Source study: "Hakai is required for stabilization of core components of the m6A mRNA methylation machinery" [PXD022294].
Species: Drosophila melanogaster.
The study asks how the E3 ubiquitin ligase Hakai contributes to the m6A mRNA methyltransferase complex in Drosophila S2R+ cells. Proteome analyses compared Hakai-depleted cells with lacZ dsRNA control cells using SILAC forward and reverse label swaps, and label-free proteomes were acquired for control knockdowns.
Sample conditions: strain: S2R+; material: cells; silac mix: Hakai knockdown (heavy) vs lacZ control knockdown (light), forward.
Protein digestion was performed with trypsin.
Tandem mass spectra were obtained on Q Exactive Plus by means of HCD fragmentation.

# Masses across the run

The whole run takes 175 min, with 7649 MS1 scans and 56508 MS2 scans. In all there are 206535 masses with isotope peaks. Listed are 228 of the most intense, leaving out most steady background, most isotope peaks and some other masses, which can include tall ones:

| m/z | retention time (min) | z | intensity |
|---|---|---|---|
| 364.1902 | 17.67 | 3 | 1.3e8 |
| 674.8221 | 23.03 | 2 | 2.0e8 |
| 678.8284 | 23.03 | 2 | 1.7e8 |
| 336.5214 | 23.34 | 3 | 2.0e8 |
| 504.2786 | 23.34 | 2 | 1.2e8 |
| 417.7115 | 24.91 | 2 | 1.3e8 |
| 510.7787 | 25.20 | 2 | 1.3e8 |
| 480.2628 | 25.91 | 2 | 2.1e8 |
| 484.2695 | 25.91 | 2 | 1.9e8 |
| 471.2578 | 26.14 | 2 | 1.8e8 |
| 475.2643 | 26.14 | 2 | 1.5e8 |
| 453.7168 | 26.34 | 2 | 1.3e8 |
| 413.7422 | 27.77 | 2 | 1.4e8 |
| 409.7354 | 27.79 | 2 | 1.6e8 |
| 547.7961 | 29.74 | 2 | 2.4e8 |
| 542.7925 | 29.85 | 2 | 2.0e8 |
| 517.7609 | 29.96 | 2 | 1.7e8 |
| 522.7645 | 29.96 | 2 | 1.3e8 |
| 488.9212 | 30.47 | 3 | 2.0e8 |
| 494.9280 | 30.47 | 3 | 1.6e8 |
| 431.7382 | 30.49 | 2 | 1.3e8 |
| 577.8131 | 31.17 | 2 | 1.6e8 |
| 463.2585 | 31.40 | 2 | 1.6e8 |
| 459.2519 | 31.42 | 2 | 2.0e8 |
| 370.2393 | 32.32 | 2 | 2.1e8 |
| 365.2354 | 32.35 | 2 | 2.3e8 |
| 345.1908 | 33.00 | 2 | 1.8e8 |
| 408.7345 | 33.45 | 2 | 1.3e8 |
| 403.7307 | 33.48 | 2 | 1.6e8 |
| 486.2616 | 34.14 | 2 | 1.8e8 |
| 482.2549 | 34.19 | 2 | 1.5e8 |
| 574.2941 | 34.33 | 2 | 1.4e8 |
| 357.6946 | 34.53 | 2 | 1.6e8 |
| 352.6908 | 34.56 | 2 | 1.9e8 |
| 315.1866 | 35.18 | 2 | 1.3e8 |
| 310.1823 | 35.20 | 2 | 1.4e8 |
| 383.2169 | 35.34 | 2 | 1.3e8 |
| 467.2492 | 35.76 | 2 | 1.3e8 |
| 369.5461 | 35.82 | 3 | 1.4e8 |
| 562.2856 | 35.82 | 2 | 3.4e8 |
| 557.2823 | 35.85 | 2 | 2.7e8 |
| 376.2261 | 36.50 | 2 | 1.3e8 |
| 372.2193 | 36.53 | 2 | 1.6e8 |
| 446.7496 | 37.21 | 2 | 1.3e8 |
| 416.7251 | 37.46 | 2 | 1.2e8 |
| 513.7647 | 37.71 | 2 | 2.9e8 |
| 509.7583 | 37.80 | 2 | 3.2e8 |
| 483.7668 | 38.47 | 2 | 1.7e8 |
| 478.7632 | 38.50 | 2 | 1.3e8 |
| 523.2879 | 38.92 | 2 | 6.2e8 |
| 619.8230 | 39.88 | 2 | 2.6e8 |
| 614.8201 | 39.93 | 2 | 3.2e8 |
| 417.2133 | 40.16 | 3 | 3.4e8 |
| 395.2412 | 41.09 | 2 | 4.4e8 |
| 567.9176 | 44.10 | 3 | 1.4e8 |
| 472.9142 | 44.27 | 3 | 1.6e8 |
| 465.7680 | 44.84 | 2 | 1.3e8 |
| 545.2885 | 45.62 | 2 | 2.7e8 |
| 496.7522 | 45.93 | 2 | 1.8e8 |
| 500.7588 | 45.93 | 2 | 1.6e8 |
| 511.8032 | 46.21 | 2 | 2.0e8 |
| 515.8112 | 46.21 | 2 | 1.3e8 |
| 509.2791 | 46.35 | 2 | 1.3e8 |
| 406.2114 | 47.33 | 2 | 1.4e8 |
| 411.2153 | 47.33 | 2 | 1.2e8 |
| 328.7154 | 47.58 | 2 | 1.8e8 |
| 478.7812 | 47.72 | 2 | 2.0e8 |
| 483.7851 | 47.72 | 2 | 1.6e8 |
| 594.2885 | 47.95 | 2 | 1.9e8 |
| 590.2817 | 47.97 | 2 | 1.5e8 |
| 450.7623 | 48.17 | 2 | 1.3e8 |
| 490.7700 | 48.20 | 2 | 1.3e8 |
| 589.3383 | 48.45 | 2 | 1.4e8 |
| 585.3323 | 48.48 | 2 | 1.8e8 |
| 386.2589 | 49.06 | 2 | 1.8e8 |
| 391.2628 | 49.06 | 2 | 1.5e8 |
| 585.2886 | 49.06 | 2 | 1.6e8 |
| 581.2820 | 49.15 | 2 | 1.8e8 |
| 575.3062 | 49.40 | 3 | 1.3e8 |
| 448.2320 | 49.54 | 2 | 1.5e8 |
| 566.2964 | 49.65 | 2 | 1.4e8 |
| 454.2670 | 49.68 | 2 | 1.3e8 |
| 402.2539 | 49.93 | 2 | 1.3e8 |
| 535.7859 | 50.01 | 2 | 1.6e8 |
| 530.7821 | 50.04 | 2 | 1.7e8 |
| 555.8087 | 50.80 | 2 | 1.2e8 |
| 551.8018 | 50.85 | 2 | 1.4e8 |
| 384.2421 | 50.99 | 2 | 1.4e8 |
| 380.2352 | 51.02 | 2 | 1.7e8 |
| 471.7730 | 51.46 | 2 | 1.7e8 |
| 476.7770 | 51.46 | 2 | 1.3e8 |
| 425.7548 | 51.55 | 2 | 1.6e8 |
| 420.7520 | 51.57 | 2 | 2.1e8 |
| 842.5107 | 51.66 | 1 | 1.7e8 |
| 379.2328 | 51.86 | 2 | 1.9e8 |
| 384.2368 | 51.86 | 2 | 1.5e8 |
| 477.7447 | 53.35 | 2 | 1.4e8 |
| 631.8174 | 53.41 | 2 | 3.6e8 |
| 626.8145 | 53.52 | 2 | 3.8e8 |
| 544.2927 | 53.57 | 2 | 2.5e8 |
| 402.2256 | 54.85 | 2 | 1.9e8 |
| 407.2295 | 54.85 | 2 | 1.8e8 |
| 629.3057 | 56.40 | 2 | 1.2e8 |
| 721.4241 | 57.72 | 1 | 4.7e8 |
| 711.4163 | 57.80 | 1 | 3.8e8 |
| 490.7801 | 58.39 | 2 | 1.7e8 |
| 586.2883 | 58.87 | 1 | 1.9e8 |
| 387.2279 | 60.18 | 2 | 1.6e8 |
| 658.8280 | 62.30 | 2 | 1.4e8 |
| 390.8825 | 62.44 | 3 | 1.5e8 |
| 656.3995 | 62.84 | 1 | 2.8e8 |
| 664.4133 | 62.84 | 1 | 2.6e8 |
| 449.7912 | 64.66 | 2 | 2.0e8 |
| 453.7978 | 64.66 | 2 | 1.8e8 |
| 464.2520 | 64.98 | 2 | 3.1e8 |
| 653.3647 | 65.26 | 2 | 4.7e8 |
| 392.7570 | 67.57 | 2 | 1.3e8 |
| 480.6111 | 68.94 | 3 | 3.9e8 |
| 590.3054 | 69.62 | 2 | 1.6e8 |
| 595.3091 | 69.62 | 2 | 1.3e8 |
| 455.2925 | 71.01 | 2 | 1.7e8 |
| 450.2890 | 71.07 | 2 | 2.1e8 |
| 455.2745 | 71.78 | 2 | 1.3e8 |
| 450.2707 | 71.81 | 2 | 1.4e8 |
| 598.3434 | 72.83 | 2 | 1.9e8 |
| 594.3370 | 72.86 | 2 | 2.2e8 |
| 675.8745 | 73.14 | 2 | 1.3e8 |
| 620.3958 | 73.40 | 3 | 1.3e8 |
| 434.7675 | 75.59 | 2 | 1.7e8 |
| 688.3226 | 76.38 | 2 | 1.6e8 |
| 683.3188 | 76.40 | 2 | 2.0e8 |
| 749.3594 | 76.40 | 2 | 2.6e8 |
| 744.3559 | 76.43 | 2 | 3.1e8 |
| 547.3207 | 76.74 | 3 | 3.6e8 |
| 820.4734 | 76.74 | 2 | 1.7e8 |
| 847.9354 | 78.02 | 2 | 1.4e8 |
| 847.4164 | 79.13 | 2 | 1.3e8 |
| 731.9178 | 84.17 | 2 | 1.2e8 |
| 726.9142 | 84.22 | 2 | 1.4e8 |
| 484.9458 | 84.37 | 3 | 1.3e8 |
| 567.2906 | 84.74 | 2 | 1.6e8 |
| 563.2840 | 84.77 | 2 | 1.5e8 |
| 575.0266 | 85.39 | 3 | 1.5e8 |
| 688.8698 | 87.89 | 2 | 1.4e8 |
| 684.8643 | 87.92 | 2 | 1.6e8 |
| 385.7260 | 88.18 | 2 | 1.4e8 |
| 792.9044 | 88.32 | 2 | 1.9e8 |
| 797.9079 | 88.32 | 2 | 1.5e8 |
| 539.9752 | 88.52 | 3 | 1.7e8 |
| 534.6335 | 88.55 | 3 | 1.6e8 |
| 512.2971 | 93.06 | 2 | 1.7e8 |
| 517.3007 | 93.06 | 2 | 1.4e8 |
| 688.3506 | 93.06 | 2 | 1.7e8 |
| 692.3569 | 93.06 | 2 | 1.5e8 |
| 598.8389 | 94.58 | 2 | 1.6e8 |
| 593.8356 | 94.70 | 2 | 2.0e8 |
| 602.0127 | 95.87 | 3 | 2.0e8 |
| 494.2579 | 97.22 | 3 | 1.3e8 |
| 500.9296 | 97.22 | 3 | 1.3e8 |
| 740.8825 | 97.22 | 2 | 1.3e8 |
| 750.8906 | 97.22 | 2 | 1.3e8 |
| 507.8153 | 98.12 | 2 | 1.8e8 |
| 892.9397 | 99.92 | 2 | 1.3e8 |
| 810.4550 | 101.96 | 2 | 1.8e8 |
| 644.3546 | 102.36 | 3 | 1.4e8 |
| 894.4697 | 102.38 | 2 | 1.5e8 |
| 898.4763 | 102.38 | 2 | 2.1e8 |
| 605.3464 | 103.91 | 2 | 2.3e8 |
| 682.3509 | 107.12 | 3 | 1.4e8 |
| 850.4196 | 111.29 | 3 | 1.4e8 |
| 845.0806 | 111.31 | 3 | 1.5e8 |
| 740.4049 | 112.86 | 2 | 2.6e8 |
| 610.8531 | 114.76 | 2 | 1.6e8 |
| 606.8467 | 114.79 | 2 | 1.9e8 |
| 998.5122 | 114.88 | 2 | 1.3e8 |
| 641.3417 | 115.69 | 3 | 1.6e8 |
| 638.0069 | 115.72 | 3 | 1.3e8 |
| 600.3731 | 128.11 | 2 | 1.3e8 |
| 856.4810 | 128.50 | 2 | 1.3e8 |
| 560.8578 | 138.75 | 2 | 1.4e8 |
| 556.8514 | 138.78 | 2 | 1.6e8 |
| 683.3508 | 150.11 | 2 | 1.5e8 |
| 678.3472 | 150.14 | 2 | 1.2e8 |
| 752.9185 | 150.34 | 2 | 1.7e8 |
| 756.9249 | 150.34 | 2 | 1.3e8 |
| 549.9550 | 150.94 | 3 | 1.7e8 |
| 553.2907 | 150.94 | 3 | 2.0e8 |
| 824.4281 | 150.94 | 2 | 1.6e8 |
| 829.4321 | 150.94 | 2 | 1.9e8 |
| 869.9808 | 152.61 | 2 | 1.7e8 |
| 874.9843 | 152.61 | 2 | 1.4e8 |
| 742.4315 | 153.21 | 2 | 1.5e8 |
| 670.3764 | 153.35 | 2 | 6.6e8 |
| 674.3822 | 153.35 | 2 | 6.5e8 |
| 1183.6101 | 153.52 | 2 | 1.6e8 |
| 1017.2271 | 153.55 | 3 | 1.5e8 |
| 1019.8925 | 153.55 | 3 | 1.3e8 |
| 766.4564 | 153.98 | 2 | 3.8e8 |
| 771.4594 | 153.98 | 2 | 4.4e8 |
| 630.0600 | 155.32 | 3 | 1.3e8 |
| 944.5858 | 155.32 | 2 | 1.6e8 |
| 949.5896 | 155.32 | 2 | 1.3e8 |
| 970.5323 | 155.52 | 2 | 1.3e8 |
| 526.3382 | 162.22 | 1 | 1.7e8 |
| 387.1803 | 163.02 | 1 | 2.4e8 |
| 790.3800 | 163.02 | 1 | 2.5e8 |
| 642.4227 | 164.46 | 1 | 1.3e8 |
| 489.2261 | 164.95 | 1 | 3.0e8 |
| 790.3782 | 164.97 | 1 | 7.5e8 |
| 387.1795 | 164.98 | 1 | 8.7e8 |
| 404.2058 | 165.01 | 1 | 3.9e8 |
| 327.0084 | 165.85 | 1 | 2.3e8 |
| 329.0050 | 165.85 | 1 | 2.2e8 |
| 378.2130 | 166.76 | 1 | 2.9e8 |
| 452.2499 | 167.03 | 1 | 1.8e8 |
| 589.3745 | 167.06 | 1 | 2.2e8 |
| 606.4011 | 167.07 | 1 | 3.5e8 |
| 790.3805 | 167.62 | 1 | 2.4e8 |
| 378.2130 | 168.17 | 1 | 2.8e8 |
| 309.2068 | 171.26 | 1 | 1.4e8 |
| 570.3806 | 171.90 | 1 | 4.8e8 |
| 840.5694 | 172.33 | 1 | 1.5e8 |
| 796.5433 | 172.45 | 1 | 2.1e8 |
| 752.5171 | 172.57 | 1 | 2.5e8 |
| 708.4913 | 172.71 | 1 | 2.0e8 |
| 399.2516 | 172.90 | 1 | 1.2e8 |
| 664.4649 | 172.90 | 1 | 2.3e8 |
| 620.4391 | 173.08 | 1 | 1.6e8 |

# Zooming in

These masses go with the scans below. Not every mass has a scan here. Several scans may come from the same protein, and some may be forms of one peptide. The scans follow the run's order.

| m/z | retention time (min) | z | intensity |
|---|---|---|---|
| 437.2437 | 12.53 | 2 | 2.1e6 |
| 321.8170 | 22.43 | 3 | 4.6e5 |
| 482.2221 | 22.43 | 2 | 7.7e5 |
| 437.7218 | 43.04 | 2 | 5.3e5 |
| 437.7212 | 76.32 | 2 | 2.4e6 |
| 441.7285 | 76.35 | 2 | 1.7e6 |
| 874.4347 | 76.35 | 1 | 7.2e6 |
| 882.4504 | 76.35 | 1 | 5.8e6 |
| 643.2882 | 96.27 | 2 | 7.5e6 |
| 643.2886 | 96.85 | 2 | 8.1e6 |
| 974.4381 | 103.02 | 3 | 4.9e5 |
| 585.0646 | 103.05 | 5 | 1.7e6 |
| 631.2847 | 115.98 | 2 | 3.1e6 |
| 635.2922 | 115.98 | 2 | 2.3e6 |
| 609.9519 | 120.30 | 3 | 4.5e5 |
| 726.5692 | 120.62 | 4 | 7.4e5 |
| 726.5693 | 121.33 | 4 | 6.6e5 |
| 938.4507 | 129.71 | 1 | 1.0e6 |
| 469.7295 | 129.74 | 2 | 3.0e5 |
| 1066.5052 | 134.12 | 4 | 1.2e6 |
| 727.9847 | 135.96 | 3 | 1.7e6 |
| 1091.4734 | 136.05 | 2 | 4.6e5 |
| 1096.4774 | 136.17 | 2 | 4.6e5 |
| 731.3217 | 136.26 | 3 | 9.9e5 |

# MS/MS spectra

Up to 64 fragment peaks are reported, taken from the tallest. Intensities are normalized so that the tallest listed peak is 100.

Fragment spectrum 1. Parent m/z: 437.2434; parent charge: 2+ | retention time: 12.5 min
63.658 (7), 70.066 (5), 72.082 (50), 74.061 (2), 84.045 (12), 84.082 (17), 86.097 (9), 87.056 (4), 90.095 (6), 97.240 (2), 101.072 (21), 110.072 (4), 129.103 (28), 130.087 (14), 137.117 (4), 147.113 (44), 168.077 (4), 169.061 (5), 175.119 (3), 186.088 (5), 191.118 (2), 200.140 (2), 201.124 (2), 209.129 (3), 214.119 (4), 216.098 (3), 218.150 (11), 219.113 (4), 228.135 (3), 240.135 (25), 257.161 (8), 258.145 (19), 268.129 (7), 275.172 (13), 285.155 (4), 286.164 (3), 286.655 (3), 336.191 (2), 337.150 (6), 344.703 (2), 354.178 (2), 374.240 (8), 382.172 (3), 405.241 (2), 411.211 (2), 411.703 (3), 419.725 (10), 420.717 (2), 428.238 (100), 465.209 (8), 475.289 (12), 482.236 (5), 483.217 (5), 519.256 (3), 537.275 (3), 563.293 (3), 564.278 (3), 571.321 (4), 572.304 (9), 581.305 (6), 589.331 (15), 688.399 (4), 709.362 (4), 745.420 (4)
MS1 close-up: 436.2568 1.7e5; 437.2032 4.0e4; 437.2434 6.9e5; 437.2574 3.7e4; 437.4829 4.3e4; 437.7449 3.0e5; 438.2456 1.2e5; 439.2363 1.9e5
ID: QGVNTVQK
Confidence in the match: firm, 99%
Source protein: MIP15702p (Pax, D3DMM0)
Ion assignments: 147.113 -> y1, 275.172 -> y2, 374.240 -> y3, 475.289 -> y4, 589.331 -> y5, 688.399 -> y6, 344.703 -> y6 2+, 745.420 -> y7, 186.088 -> b2, 285.155 -> b3, 129.103 -> y1-H2O, 130.087 -> y1-NH3, 258.145 -> y2-NH3, 571.321 -> y5-H2O, 572.304 -> y5-NH3, 286.164 -> y5-H2O 2+, 286.655 -> y5-NH3 2+, 336.191 -> y6-NH3 2+, 168.077 -> b2-H2O, 169.061 -> b2-NH3, 268.129 -> b3-NH3, 382.172 -> b4-NH3, 482.236 -> b5-H2O, 483.217 -> b5-NH3, 581.305 -> b6-H2O, 709.362 -> b7-H2O, 101.072 -> a1, 257.161 -> a3, 428.238 -> prec-H2O 2+, 200.140 -> internal VQ-CO, 201.124 -> internal TV, 214.119 -> internal VN, 216.098 -> internal NT, 228.135 -> internal VQ, 72.082 -> immonium V, 74.061 -> immonium T, 84.045 -> immonium Q-NH3, 84.082 -> immonium K-NH3, 87.056 -> immonium N

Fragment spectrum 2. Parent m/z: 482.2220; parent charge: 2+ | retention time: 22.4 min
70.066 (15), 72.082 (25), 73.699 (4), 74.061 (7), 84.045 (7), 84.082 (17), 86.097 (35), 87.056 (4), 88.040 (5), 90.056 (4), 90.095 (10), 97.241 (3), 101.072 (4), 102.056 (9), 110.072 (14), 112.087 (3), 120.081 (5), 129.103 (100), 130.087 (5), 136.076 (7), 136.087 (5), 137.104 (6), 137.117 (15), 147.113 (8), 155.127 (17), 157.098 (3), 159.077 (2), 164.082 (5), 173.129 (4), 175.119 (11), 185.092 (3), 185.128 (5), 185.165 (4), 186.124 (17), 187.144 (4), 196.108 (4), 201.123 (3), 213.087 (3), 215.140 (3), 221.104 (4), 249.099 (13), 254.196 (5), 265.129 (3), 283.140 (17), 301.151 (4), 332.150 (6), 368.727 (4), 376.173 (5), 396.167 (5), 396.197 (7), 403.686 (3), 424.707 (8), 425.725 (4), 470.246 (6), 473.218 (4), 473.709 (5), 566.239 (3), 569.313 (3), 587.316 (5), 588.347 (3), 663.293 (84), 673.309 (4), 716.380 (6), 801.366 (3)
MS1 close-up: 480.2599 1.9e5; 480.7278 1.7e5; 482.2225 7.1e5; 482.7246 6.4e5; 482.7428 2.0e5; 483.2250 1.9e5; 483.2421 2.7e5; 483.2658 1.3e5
ID: DGKPYC[Nethylmaleimide]R
Confidence in the match: good, 95%
Source protein: MIP15702p (Pax, D3DMM0)
Ion assignments: 175.119 -> y1, 566.239 -> y3, 663.293 -> y4, 332.150 -> y4 2+, 396.197 -> y5 2+, 424.707 -> y6 2+, 301.151 -> b3, 283.140 -> b3-H2O, 88.040 -> a1, 473.218 -> prec-H2O 2+, 473.709 -> prec-NH3 2+, 70.066 -> immonium P, 84.082 -> immonium K-NH3, 112.087 -> immonium R-NH3, 136.076 -> immonium Y

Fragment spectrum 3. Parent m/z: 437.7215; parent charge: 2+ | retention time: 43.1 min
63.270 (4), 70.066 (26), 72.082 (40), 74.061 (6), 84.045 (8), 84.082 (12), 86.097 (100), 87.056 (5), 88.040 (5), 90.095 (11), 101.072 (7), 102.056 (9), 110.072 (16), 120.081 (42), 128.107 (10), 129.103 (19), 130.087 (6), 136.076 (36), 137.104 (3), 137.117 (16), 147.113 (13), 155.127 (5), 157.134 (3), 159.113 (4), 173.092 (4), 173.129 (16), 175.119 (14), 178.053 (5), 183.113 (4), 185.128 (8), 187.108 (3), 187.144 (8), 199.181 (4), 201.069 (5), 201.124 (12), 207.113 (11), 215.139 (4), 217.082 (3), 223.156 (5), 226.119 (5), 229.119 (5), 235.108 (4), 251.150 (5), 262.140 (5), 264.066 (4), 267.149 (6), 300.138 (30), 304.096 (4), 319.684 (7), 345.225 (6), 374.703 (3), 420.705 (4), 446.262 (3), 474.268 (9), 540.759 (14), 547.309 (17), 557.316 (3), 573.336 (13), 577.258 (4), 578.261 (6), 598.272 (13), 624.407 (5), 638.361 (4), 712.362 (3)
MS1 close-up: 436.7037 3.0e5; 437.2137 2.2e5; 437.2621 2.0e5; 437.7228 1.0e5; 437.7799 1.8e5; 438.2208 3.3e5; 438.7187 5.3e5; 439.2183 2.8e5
ID: C[Nethylmaleimide]VTALDK
Confidence in the match: good, 95%
Source protein: MIP15702p (Pax, D3DMM0)
Ion assignments: 147.113 -> y1, 262.140 -> y2, 446.262 -> y4, 547.309 -> y5, 129.103 -> y1-H2O, 130.087 -> y1-NH3, 201.069 -> a1, 300.138 -> a2, 72.082 -> immonium V, 74.061 -> immonium T, 84.082 -> immonium K-NH3, 86.097 -> immonium L/I, 88.040 -> immonium D

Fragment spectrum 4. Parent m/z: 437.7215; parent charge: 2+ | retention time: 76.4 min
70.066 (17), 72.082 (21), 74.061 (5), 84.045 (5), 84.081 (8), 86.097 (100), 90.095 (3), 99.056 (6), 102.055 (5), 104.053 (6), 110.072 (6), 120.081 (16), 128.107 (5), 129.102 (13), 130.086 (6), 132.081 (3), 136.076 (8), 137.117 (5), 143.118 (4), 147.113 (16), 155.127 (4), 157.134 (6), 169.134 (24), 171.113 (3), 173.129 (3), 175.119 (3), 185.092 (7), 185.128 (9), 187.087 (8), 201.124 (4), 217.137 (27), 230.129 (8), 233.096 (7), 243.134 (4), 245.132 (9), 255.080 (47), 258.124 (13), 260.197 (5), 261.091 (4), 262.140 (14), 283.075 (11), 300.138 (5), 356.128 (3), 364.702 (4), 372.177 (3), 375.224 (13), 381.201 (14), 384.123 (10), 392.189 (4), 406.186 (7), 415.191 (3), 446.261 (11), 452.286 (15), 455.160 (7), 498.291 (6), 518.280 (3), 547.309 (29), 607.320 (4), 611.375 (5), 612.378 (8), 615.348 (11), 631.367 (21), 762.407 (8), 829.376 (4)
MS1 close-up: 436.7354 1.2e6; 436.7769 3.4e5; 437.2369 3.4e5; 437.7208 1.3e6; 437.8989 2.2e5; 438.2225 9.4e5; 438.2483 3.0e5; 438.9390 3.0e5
Same precursor as scan 3, but 33 min later. Recurring here: scan 3's y1, y2, y4 and y5.
ID: C[Nethylmaleimide]VTALDK
Confidence in the match: firm, 99%
Source protein: MIP15702p (Pax, D3DMM0)
Ion assignments: 147.113 -> y1, 262.140 -> y2, 375.224 -> y3, 446.261 -> y4, 547.309 -> y5, 129.102 -> y1-H2O, 130.086 -> y1-NH3, 300.138 -> a2, 72.082 -> immonium V, 74.061 -> immonium T, 84.081 -> immonium K-NH3, 86.097 -> immonium L/I

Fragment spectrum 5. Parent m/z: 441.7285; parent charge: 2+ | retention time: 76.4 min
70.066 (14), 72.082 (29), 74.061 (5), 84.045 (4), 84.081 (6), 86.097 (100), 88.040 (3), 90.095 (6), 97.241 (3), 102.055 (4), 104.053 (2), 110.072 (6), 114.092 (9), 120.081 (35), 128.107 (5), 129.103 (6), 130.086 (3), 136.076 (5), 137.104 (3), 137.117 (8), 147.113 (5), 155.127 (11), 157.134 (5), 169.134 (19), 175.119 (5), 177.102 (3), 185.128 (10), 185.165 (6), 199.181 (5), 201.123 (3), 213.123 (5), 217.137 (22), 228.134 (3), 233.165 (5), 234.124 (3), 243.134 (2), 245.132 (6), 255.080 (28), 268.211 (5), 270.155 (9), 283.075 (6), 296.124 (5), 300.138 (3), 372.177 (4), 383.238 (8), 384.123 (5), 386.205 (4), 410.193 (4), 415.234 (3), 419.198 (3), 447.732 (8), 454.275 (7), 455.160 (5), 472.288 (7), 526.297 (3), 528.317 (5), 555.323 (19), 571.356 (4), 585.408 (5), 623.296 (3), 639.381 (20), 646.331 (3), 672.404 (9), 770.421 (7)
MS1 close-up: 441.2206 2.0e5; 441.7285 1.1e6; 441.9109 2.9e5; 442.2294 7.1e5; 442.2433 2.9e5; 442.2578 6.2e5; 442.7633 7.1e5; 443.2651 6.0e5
Relative to scan 3, this peptide measures about 8.01 Da heavier. Moved by the same mass: that scan's y1 to 155.127, y2 to 270.155, y4 to 454.275, y5 to 555.323.
ID: C[Nethylmaleimide]VTALDK[Label:13C(6)15N(2)]
Confidence in the match: good, 85%
Source protein: MIP15702p (Pax, D3DMM0)
Ion assignments: 155.127 -> y1, 270.155 -> y2, 383.238 -> y3, 454.275 -> y4, 555.323 -> y5, 137.117 -> y1-H2O, 300.138 -> a2, 72.082 -> immonium V, 74.061 -> immonium T, 86.097 -> immonium L/I, 88.040 -> immonium D

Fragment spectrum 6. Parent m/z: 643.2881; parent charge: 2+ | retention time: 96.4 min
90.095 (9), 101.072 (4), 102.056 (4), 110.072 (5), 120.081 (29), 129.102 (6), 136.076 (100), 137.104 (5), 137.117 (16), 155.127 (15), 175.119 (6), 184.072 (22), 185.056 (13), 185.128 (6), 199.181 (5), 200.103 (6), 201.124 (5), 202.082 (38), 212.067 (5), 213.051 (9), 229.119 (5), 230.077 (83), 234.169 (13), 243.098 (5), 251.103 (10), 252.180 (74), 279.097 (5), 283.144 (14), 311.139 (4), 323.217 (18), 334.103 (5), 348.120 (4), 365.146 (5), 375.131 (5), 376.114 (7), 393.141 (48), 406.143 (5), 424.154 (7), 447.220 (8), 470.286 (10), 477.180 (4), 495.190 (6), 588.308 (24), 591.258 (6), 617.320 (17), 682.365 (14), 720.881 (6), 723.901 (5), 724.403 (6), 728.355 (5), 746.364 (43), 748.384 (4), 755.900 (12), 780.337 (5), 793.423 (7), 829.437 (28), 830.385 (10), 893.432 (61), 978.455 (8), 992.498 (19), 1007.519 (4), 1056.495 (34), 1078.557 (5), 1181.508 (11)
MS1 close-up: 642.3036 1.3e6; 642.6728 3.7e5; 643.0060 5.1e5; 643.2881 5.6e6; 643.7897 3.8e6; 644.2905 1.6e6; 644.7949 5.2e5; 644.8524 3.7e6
ID: NDYFEM[Oxidation]FAPK[Label:13C(6)15N(2)]
Confidence in the match: firm, 99%
Source protein: MIP15702p (Pax, D3DMM0)
Ion assignments: 155.127 -> y1, 252.180 -> y2, 323.217 -> y3, 470.286 -> y4, 617.320 -> y5, 746.364 -> y6, 893.432 -> y7, 447.220 -> y7 2+, 1056.495 -> y8, 230.077 -> b2, 393.141 -> b3, 137.117 -> y1-H2O, 234.169 -> y2-H2O, 682.365 -> y6-CH4SO, 728.355 -> y6-H2O, 829.437 -> y7-CH4SO, 992.498 -> y8-CH4SO, 212.067 -> b2-H2O, 213.051 -> b2-NH3, 375.131 -> b3-H2O, 376.114 -> b3-NH3, 202.082 -> a2, 365.146 -> a3, 251.103 -> internal DY-CO, 279.097 -> internal DY, 283.144 -> internal YF-CO, 311.139 -> internal YF, 406.143 -> internal FEM[Oxidation]-H2O, 424.154 -> internal FEM[Oxidation], 495.190 -> internal EM[Oxidation]FA, 102.056 -> immonium E, 120.081 -> immonium F, 136.076 -> immonium Y

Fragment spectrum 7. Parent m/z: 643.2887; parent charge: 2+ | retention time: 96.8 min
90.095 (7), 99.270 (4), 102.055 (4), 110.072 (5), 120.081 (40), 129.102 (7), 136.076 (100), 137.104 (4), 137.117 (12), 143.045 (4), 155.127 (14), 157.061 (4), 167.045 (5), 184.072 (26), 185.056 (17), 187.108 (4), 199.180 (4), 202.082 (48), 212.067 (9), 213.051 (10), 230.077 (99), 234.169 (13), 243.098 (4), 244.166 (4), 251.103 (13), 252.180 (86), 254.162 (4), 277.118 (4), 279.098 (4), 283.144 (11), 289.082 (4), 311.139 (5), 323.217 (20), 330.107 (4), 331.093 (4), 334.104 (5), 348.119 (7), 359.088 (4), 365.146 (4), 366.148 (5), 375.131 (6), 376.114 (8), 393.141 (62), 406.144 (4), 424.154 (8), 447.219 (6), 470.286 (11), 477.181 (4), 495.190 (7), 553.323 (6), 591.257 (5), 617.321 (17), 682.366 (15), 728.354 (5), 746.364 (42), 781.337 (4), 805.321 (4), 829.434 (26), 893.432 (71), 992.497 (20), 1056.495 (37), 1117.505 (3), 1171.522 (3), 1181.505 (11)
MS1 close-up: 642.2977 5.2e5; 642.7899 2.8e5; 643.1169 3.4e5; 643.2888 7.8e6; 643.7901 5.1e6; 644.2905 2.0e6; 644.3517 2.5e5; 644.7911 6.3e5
Same precursor as scan 6 and at about the same time. Recurring here: scan 6's y2, y3, y4, y5, y6, y7, y7 2+ and y8.
ID: NDYFEM[Oxidation]FAPK[Label:13C(6)15N(2)]
Confidence in the match: firm, 99%
Source protein: MIP15702p (Pax, D3DMM0)
Ion assignments: 155.127 -> y1, 252.180 -> y2, 323.217 -> y3, 470.286 -> y4, 617.321 -> y5, 746.364 -> y6, 893.432 -> y7, 447.219 -> y7 2+, 1056.495 -> y8, 1171.522 -> y9, 230.077 -> b2, 393.141 -> b3, 137.117 -> y1-H2O, 234.169 -> y2-H2O, 553.323 -> y5-CH4SO, 682.366 -> y6-CH4SO, 728.354 -> y6-H2O, 829.434 -> y7-CH4SO, 992.497 -> y8-CH4SO, 212.067 -> b2-H2O, 213.051 -> b2-NH3, 375.131 -> b3-H2O, 376.114 -> b3-NH3, 202.082 -> a2, 365.146 -> a3, 251.103 -> internal DY-CO, 277.118 -> internal FE, 279.098 -> internal DY, 283.144 -> internal YF-CO, 311.139 -> internal YF, 366.148 -> internal M[Oxidation]FA, 406.144 -> internal FEM[Oxidation]-H2O, 424.154 -> internal FEM[Oxidation], 495.190 -> internal EM[Oxidation]FA, 102.055 -> immonium E, 120.081 -> immonium F, 136.076 -> immonium Y

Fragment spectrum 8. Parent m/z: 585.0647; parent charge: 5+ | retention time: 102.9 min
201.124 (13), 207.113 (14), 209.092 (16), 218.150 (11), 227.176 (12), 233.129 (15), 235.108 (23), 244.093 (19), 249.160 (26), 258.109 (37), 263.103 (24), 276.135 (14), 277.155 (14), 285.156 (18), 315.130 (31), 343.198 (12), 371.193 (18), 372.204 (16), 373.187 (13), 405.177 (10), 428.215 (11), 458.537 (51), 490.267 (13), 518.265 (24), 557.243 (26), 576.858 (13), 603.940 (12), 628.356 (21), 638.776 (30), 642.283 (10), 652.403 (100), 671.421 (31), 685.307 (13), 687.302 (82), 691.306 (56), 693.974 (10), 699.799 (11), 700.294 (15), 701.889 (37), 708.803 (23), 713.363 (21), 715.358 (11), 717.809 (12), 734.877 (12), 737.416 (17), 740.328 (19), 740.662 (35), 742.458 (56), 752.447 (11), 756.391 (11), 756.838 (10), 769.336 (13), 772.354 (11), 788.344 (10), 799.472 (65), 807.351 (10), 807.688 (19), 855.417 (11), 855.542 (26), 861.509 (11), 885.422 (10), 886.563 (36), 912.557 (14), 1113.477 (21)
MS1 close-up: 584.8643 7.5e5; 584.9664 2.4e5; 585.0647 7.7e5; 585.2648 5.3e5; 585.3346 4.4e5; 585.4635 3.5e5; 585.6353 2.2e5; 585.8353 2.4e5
ID: QPFQGGSFFDHEGLPYC[Nethylmaleimide]ETHYHAK via the M+1 peak
Confidence in the match: firm, 99%
Source protein: MIP15702p (Pax, D3DMM0)
Ion assignments: 218.150 -> y2, 885.422 -> y7, 1113.477 -> y8, 557.243 -> y8 2+, 638.776 -> y9 2+, 687.302 -> y10 2+, 458.537 -> y10 3+, 772.354 -> y12 2+, 603.940 -> y14 3+, 642.283 -> y15 3+, 691.306 -> y16 3+, 740.328 -> y17 3+, 769.336 -> y18 3+, 788.344 -> y19 3+, 807.351 -> y20 3+, 373.187 -> b3, 717.809 -> b13 2+, 201.124 -> y2-NH3, 209.092 -> b2-NH3, 708.803 -> b13-H2O 2+, 740.662 -> y17 3+ 13C, 807.688 -> y20 3+ 13C

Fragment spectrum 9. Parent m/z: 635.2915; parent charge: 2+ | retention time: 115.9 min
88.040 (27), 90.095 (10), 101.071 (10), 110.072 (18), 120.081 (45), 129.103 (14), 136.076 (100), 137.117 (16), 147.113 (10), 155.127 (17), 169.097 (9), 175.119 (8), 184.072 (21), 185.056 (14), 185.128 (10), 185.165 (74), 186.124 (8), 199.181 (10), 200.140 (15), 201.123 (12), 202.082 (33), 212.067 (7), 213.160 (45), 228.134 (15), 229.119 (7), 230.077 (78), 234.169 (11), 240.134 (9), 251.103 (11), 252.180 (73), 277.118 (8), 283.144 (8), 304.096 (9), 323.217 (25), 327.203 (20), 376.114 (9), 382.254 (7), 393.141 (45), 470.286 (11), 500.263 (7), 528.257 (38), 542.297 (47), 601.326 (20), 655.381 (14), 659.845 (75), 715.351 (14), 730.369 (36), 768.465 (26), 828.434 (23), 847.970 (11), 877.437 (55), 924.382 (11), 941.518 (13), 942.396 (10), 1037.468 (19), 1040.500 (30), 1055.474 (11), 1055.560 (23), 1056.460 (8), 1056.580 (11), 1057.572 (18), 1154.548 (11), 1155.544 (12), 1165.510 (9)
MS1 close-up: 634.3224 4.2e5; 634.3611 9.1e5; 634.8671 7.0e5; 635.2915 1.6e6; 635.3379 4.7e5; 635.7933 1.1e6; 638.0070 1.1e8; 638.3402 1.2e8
Compared with scan 6, the neutral mass is about 15.99 Da lighter. Recurring here: that scan's b2, b3, y1, y2, y3 and y4. Moved by the same mass: scan 6's y5 to 601.326, y6 to 730.369, y7 to 877.437, y8 to 1040.500.
ID: NDYFEMFAPK[Label:13C(6)15N(2)]
Confidence in the match: firm, 99%
Source protein: MIP15702p (Pax, D3DMM0)
Ion assignments: 155.127 -> y1, 252.180 -> y2, 323.217 -> y3, 470.286 -> y4, 601.326 -> y5, 730.369 -> y6, 877.437 -> y7, 1040.500 -> y8, 230.077 -> b2, 393.141 -> b3, 137.117 -> y1-H2O, 234.169 -> y2-H2O, 212.067 -> b2-H2O, 376.114 -> b3-NH3, 202.082 -> a2, 169.097 -> internal AP, 277.118 -> internal FE, 88.040 -> immonium D, 120.081 -> immonium F, 136.076 -> immonium Y

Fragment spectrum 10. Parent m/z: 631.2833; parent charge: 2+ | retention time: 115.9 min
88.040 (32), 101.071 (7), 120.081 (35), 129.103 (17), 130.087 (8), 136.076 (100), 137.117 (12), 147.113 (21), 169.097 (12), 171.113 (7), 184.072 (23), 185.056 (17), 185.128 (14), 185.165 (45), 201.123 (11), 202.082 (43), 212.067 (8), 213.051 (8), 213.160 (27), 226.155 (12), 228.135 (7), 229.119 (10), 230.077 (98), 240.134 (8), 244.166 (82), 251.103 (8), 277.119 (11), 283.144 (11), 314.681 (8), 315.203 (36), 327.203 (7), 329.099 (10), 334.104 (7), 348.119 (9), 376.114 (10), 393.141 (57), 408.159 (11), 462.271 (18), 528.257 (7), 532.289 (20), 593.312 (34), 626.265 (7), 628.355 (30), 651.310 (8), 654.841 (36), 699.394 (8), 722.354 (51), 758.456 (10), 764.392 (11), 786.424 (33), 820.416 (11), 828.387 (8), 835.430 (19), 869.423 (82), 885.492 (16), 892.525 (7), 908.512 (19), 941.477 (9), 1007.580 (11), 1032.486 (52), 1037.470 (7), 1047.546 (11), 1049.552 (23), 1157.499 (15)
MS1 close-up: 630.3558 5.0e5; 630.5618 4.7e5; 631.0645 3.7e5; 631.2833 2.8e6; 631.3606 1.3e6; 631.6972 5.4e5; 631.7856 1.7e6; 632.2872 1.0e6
Compared with scan 9, this peptide measures about 8.02 Da lighter. The peaks in common include that scan's b2 and b3. Moved by the same mass: scan 9's y1 to 147.113, y2 to 244.166, y3 to 315.203, y4 to 462.271, y5 to 593.312.
ID: NDYFEMFAPK
Confidence in the match: firm, 99%
Source protein: MIP15702p (Pax, D3DMM0)
Ion assignments: 147.113 -> y1, 244.166 -> y2, 315.203 -> y3, 462.271 -> y4, 593.312 -> y5, 722.354 -> y6, 869.423 -> y7, 1032.486 -> y8, 230.077 -> b2, 393.141 -> b3, 129.103 -> y1-H2O, 130.087 -> y1-NH3, 226.155 -> y2-H2O, 212.067 -> b2-H2O, 213.051 -> b2-NH3, 376.114 -> b3-NH3, 202.082 -> a2, 169.097 -> internal AP, 277.119 -> internal FE, 408.159 -> internal FEM, 88.040 -> immonium D, 120.081 -> immonium F, 136.076 -> immonium Y

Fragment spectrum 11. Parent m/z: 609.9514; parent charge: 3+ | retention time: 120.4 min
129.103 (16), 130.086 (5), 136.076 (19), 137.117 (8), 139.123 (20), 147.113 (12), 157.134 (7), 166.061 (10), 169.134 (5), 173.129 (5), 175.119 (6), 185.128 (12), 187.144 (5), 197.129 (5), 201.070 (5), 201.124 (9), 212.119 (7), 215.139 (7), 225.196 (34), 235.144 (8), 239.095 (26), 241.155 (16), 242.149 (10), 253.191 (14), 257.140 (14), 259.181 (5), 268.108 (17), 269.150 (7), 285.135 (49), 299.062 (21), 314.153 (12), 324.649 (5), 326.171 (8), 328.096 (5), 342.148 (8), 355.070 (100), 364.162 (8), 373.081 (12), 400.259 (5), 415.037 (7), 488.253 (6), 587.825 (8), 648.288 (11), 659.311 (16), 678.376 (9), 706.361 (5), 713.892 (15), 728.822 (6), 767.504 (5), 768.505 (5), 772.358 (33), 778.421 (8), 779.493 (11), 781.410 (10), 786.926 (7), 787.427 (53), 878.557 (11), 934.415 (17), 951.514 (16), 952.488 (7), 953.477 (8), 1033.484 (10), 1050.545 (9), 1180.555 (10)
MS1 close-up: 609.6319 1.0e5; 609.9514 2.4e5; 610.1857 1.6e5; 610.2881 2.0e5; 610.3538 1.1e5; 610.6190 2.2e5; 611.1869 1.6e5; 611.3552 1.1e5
ID: FHPEHFVC[Nethylmaleimide]AFC[Nethylmaleimide]LK
Confidence in the match: firm, 99%
Source protein: MIP15702p (Pax, D3DMM0)
Ion assignments: 147.113 -> y1, 488.253 -> y3, 706.361 -> y5, 934.415 -> y6, 1033.484 -> y7, 1180.555 -> y8, 659.311 -> y9 2+, 772.358 -> y11 2+, 285.135 -> b2, 648.288 -> b5, 324.649 -> b5 2+, 129.103 -> y1-H2O, 130.086 -> y1-NH3, 257.140 -> a2, 364.162 -> internal HPE

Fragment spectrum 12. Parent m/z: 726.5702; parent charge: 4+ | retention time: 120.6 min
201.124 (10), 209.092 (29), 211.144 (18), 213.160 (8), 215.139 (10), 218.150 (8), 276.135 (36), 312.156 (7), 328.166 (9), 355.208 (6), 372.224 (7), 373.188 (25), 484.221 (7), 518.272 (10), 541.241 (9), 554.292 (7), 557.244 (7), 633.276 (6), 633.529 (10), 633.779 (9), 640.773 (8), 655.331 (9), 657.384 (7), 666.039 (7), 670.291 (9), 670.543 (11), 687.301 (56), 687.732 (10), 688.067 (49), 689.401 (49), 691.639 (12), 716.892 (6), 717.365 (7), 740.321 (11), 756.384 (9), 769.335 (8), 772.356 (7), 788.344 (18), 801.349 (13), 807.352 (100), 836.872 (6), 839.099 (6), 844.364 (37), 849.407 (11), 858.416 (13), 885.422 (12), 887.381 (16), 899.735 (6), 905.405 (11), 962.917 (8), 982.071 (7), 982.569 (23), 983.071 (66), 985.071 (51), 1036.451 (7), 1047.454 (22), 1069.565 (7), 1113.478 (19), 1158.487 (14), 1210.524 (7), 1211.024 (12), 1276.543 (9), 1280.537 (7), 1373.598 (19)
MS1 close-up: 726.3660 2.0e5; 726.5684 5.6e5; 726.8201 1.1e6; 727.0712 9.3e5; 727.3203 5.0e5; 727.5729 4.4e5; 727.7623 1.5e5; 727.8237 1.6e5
ID: [Gln->pyro-Glu]-QPFQGGSFFDHEGLPYC[Nethylmaleimide]ETHYHAK
Confidence in the match: firm, 99%
Source protein: MIP15702p (Pax, D3DMM0)
Ion assignments: 218.150 -> y2, 355.208 -> y3, 518.272 -> y4, 655.331 -> y5, 328.166 -> y5 2+, 756.384 -> y6, 885.422 -> y7, 1113.478 -> y8, 557.244 -> y8 2+, 1276.543 -> y9, 1373.598 -> y10, 687.301 -> y10 2+, 772.356 -> y12 2+, 836.872 -> y13 2+, 905.405 -> y14 2+, 962.917 -> y15 2+, 1036.451 -> y16 2+, 740.321 -> y17 3+, 769.335 -> y18 3+, 788.344 -> y19 3+, 1210.524 -> y20 2+, 807.352 -> y20 3+, 209.092 -> b2, 484.221 -> b4, 541.241 -> b5, 201.124 -> y2-NH3, 887.381 -> b16-NH3 2+, 211.144 -> internal LP, 276.135 -> internal FQ, 373.188 -> internal PFQ, 1211.024 -> y20 2+ 13C

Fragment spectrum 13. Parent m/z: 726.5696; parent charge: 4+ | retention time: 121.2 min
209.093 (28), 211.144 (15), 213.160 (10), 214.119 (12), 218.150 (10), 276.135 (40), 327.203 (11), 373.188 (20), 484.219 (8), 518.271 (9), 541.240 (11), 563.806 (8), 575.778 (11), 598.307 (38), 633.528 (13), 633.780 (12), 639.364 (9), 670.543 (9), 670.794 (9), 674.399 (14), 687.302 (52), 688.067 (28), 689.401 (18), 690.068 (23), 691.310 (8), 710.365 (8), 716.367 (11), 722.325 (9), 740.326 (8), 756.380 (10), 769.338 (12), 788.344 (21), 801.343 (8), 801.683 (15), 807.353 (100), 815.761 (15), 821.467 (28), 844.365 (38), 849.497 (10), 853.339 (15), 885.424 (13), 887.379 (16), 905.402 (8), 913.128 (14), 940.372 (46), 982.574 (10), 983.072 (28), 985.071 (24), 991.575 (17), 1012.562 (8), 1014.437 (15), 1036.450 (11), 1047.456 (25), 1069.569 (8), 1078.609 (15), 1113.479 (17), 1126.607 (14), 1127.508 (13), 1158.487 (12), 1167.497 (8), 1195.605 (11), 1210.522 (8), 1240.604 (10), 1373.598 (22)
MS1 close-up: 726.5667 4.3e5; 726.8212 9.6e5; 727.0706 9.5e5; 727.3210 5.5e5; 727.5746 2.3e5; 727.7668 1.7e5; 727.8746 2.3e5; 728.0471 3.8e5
The same precursor as scan 12. The peaks in common include scan 12's y10 2+, y14 2+, y16 2+, y17 3+, y18 3+, y19 3+, y20 2+ and y20 3+.
ID: [Gln->pyro-Glu]-QPFQGGSFFDHEGLPYC[Nethylmaleimide]ETHYHAK
Confidence in the match: firm, 99%
Source protein: MIP15702p (Pax, D3DMM0)
Ion assignments: 218.150 -> y2, 518.271 -> y4, 756.380 -> y6, 885.424 -> y7, 1113.479 -> y8, 1373.598 -> y10, 687.302 -> y10 2+, 905.402 -> y14 2+, 1036.450 -> y16 2+, 691.310 -> y16 3+, 740.326 -> y17 3+, 769.338 -> y18 3+, 788.344 -> y19 3+, 1210.522 -> y20 2+, 807.353 -> y20 3+, 209.093 -> b2, 484.219 -> b4, 541.240 -> b5, 887.379 -> b16-NH3 2+, 373.188 -> internal PFQ
Probably mixed in: ILHQFPLYNISYC[Nethylmaleimide]ADEK (3+, m/z 727.02): 639.364 -> b5, 849.497 -> b7, 853.339 -> y6, 940.372 -> y7, 1012.562 -> b8, 1126.607 -> b9, 1167.497 -> y9

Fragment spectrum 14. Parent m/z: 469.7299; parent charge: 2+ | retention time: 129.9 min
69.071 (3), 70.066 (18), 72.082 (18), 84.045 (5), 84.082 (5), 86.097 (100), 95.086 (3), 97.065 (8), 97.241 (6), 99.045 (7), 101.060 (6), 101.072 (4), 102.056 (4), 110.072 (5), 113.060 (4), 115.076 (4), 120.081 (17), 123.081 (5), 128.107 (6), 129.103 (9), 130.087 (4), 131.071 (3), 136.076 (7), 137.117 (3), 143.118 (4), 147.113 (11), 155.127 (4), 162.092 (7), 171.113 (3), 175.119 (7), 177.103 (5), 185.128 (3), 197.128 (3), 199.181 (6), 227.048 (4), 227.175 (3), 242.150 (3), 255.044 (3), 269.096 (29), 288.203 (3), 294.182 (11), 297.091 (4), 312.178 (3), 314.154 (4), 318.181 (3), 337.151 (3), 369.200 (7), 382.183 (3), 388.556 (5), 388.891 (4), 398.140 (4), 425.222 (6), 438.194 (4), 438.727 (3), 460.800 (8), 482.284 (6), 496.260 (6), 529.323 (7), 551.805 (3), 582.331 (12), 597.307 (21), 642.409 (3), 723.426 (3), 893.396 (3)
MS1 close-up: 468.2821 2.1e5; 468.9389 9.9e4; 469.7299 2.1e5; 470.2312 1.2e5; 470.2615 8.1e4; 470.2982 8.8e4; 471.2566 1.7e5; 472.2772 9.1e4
ID: C[Nethylmaleimide]ITAMFK
Confidence in the match: firm, 98%
Source protein: MIP15702p (Pax, D3DMM0)
Ion assignments: 147.113 -> y1, 294.182 -> y2, 425.222 -> y3, 496.260 -> y4, 597.307 -> y5, 129.103 -> y1-H2O, 130.087 -> y1-NH3, 314.154 -> a2, 84.082 -> immonium K-NH3, 86.097 -> immonium L/I, 120.081 -> immonium F
Probably mixed in: AGLPTLEQLLGHR (3+, m/z 468.94): 175.119 -> y1, 242.150 -> b3, 312.178 -> y2, 369.200 -> y3, 482.284 -> y4, 723.426 -> y6

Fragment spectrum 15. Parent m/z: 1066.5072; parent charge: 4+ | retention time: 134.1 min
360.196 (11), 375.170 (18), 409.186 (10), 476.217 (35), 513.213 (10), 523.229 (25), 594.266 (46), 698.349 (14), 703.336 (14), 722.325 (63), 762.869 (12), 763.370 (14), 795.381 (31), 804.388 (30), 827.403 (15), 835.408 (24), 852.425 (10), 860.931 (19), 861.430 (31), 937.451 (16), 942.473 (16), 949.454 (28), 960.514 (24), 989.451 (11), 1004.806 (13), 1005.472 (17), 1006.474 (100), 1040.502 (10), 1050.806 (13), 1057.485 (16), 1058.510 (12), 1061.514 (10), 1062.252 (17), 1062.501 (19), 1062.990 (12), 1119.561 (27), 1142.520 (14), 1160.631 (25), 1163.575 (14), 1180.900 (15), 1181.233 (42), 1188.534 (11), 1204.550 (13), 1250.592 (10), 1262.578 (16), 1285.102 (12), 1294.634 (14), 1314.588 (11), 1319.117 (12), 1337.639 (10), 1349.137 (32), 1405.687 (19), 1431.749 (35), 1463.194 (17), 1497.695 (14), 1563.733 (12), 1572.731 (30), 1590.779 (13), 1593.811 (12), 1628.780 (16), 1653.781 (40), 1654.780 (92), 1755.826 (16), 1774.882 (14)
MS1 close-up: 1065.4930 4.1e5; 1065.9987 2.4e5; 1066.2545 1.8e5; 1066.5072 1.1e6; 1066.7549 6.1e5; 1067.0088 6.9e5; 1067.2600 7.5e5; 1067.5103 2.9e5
ID: GSQQAHLTQTIEETTIVEDSREDQLDSMLGNLQANM[Oxidation]SR via the M+1 peak
Confidence in the match: good, 90%
Source protein: MIP15702p (Pax, D3DMM0)
Ion assignments: 409.186 -> y3, 523.229 -> y4, 594.266 -> y5, 722.325 -> y6, 835.408 -> y7, 949.454 -> y8, 1006.474 -> y9, 1119.561 -> y10, 1250.592 -> y11, 1337.639 -> y12, 1262.578 -> y22 2+, 1319.117 -> y23 2+, 1294.634 -> b12, 762.869 -> b14 2+, 1285.102 -> b23 2+, 1349.137 -> b24 2+, 1405.687 -> b25 2+, 937.451 -> b25 3+, 1463.194 -> b26 2+, 1004.806 -> b27 3+, 1628.780 -> b29 2+, 1180.900 -> b32 3+, 942.473 -> y9-CH4SO, 989.451 -> y9-NH3, 703.336 -> b13-H2O 2+, 804.388 -> b15-H2O 2+, 860.931 -> b16-H2O 2+, 861.430 -> b16-NH3 2+, 1497.695 -> b27-H2O 2+, 763.370 -> b14 2+ 13C, 1181.233 -> b32 3+ 13C

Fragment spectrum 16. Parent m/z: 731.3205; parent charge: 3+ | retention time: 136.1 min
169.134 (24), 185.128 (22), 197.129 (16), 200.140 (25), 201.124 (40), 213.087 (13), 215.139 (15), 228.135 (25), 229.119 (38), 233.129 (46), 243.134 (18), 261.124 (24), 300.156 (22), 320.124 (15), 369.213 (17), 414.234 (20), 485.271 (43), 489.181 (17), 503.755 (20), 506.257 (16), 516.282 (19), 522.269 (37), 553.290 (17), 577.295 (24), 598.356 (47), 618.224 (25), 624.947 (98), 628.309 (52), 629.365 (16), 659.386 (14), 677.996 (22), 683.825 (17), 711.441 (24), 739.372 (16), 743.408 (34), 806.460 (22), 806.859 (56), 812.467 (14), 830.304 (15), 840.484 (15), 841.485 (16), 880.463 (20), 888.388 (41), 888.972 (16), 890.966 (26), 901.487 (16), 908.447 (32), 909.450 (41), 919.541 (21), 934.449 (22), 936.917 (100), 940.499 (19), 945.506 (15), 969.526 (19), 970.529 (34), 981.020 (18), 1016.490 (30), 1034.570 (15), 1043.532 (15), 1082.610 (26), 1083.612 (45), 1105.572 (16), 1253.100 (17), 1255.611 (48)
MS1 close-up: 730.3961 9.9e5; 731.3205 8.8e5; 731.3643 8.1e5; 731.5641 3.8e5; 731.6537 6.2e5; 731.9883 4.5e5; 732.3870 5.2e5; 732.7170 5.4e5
ID: DGFPYC[Nethylmaleimide]EPDYHNLFSPR[Label:13C(6)15N(4)]
Confidence in the match: firm, 99%
Source protein: MIP15702p (Pax, D3DMM0)
Ion assignments: 185.128 -> y1, 369.213 -> y3, 516.282 -> y4, 629.365 -> y5, 743.408 -> y6, 880.463 -> y7, 1043.532 -> y8, 522.269 -> y8 2+, 1255.611 -> y10, 628.309 -> y10 2+, 806.859 -> y12 2+, 888.388 -> y13 2+, 936.917 -> y14 2+, 624.947 -> y14 3+, 320.124 -> b3, 683.825 -> y11-H2O 2+, 489.181 -> internal PYC[Nethylmaleimide], 618.224 -> internal PYC[Nethylmaleimide]E, 830.304 -> internal PYC[Nethylmaleimide]EPD

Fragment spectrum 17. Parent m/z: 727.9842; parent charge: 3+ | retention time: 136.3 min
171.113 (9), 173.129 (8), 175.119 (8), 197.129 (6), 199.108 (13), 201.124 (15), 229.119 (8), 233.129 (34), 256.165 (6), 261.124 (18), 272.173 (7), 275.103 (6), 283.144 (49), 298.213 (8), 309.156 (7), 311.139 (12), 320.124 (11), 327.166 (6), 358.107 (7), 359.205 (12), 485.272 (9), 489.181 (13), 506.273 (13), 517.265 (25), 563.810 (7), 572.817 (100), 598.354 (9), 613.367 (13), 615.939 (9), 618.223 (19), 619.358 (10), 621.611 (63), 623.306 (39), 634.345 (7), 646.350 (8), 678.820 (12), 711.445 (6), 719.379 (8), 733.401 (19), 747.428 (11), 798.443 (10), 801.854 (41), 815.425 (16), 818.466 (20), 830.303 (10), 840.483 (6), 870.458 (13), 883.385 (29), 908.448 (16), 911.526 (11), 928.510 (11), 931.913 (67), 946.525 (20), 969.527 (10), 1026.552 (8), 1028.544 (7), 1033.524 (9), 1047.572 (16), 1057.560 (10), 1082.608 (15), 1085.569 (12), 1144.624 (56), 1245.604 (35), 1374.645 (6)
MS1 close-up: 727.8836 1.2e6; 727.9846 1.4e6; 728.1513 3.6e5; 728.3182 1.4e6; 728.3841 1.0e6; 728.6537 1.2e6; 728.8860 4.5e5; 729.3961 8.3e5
Relative to scan 16, the neutral mass is about 10.01 Da lighter. Shared peaks include that scan's b3. Shifted by that mass: that scan's y1 to 175.119, y3 to 359.205, y4 to 506.273, y5 to 619.358, y6 to 733.401.
ID: DGFPYC[Nethylmaleimide]EPDYHNLFSPR
Confidence in the match: firm, 99%
Source protein: MIP15702p (Pax, D3DMM0)
Ion assignments: 175.119 -> y1, 272.173 -> y2, 359.205 -> y3, 506.273 -> y4, 619.358 -> y5, 733.401 -> y6, 870.458 -> y7, 1033.524 -> y8, 517.265 -> y8 2+, 1245.604 -> y10, 623.306 -> y10 2+, 1374.645 -> y11, 801.854 -> y12 2+, 883.385 -> y13 2+, 931.913 -> y14 2+, 621.611 -> y14 3+, 320.124 -> b3, 678.820 -> y11-H2O 2+, 489.181 -> internal PYC[Nethylmaleimide], 618.223 -> internal PYC[Nethylmaleimide]E, 830.303 -> internal PYC[Nethylmaleimide]EPD

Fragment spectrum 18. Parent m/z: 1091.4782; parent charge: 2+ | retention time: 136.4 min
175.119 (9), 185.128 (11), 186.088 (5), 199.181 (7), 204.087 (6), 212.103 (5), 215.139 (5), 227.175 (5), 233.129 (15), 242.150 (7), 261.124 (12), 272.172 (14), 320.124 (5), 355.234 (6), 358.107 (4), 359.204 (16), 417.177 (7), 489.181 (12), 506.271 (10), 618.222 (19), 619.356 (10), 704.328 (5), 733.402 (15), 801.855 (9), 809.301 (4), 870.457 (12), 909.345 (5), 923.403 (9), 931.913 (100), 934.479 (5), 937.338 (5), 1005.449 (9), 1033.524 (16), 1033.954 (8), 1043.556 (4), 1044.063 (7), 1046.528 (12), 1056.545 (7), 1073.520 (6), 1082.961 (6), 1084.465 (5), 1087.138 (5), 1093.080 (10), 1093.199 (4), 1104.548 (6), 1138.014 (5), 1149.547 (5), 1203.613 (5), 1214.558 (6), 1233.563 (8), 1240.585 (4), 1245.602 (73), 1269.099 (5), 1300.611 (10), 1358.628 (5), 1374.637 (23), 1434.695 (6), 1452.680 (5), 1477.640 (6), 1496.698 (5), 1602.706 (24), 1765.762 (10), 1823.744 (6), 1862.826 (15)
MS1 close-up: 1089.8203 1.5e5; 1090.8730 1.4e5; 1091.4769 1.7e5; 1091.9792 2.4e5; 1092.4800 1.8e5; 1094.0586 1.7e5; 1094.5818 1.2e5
The same neutral mass as scan 17, at another charge and at about the same time. Recurring here: that scan's y5, y6, y7, y8, y10, y11, y12 2+ and y14 2+.
ID: DGFPYC[Nethylmaleimide]EPDYHNLFSPR
Confidence in the match: firm, 99%
Source protein: MIP15702p (Pax, D3DMM0)
Ion assignments: 175.119 -> y1, 272.172 -> y2, 359.204 -> y3, 506.271 -> y4, 619.356 -> y5, 733.402 -> y6, 870.457 -> y7, 1033.524 -> y8, 1245.602 -> y10, 1374.637 -> y11, 1602.706 -> y12, 801.855 -> y12 2+, 1765.762 -> y13, 1862.826 -> y14, 931.913 -> y14 2+, 1005.449 -> y15 2+, 1033.954 -> y16 2+, 320.124 -> b3, 417.177 -> b4, 937.338 -> b7, 1823.744 -> b14, 923.403 -> y14-NH3 2+, 909.345 -> a7, 1082.961 -> prec-NH3 2+, 233.129 -> internal PY-CO, 261.124 -> internal PY, 358.107 -> internal C[Nethylmaleimide]E, 489.181 -> internal PYC[Nethylmaleimide], 618.222 -> internal PYC[Nethylmaleimide]E

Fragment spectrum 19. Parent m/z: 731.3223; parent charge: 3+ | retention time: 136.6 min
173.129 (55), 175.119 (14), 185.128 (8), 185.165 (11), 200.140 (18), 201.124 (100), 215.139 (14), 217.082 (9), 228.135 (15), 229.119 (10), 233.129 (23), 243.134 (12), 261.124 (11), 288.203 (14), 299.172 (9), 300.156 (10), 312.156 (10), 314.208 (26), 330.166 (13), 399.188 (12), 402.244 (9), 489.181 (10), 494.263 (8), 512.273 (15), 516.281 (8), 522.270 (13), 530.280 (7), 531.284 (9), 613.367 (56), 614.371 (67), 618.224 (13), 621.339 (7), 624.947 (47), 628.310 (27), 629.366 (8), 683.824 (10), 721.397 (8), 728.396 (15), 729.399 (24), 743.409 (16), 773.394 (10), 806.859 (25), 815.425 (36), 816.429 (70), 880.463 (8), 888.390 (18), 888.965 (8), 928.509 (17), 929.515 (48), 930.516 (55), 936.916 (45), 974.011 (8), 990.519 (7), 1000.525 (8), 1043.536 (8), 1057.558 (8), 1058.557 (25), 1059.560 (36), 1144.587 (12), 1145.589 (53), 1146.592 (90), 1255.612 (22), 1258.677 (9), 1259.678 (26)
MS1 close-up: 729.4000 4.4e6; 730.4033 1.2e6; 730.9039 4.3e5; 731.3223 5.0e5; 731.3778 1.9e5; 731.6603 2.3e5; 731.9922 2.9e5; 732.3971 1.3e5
The same precursor as scan 16. The peaks in common include that scan's y8, y8 2+, y10, y10 2+, y12 2+, y13 2+, y14 2+ and y14 3+.
ID: DGFPYC[Nethylmaleimide]EPDYHNLFSPR[Label:13C(6)15N(4)]
Confidence in the match: firm, 99%
Source protein: MIP15702p (Pax, D3DMM0)
Ion assignments: 185.128 -> y1, 516.281 -> y4, 629.366 -> y5, 743.409 -> y6, 880.463 -> y7, 1043.536 -> y8, 522.270 -> y8 2+, 1255.612 -> y10, 628.310 -> y10 2+, 806.859 -> y12 2+, 888.390 -> y13 2+, 936.916 -> y14 2+, 624.947 -> y14 3+, 683.824 -> y11-H2O 2+

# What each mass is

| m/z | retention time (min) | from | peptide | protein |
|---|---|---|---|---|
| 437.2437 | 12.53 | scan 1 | QGVNTVQK | Pax |
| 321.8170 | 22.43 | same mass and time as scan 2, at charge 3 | DGKPYC[Nethylmaleimide]R | Pax |
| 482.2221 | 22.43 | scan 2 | DGKPYC[Nethylmaleimide]R | Pax |
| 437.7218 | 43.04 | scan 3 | C[Nethylmaleimide]VTALDK | Pax |
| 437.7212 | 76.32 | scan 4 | C[Nethylmaleimide]VTALDK | Pax |
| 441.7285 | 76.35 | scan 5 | C[Nethylmaleimide]VTALDK[Label:13C(6)15N(2)] | Pax |
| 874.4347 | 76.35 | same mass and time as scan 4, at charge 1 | C[Nethylmaleimide]VTALDK | Pax |
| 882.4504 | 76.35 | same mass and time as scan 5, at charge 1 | C[Nethylmaleimide]VTALDK[Label:13C(6)15N(2)] | Pax |
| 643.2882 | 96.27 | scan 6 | NDYFEM[Oxidation]FAPK[Label:13C(6)15N(2)] | Pax |
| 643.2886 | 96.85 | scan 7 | NDYFEM[Oxidation]FAPK[Label:13C(6)15N(2)] | Pax |
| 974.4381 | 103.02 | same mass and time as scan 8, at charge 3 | QPFQGGSFFDHEGLPYC[Nethylmaleimide]ETHYHAK via the M+1 peak | Pax |
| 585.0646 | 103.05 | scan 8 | QPFQGGSFFDHEGLPYC[Nethylmaleimide]ETHYHAK via the M+1 peak | Pax |
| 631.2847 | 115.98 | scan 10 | NDYFEMFAPK | Pax |
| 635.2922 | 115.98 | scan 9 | NDYFEMFAPK[Label:13C(6)15N(2)] | Pax |
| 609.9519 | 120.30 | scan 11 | FHPEHFVC[Nethylmaleimide]AFC[Nethylmaleimide]LK | Pax |
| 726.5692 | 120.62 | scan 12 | [Gln->pyro-Glu]-QPFQGGSFFDHEGLPYC[Nethylmaleimide]ETHYHAK | Pax |
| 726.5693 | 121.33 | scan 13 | [Gln->pyro-Glu]-QPFQGGSFFDHEGLPYC[Nethylmaleimide]ETHYHAK | Pax |
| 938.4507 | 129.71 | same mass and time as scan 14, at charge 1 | C[Nethylmaleimide]ITAMFK | Pax |
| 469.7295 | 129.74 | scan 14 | C[Nethylmaleimide]ITAMFK | Pax |
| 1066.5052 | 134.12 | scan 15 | GSQQAHLTQTIEETTIVEDSREDQLDSMLGNLQANM[Oxidation]SR via the M+1 peak | Pax |
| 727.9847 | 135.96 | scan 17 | DGFPYC[Nethylmaleimide]EPDYHNLFSPR | Pax |
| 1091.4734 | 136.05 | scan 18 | DGFPYC[Nethylmaleimide]EPDYHNLFSPR | Pax |
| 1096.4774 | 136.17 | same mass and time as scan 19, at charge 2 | DGFPYC[Nethylmaleimide]EPDYHNLFSPR[Label:13C(6)15N(4)] | Pax |
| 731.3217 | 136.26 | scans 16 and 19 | DGFPYC[Nethylmaleimide]EPDYHNLFSPR[Label:13C(6)15N(4)] | Pax |

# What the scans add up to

- Scans 1, 2, 3, 4, 5, 6, 7, 8, 9, 10, 11, 12, 13, 14, 15, 16, 17, 18 and 19: 9 peptides of MIP15702p (Pax, D3DMM0). These scans cover residues 282-327, 372-388, 400-406, 431-447, 479-502, 518-524 and 526-538 of its 563 residues.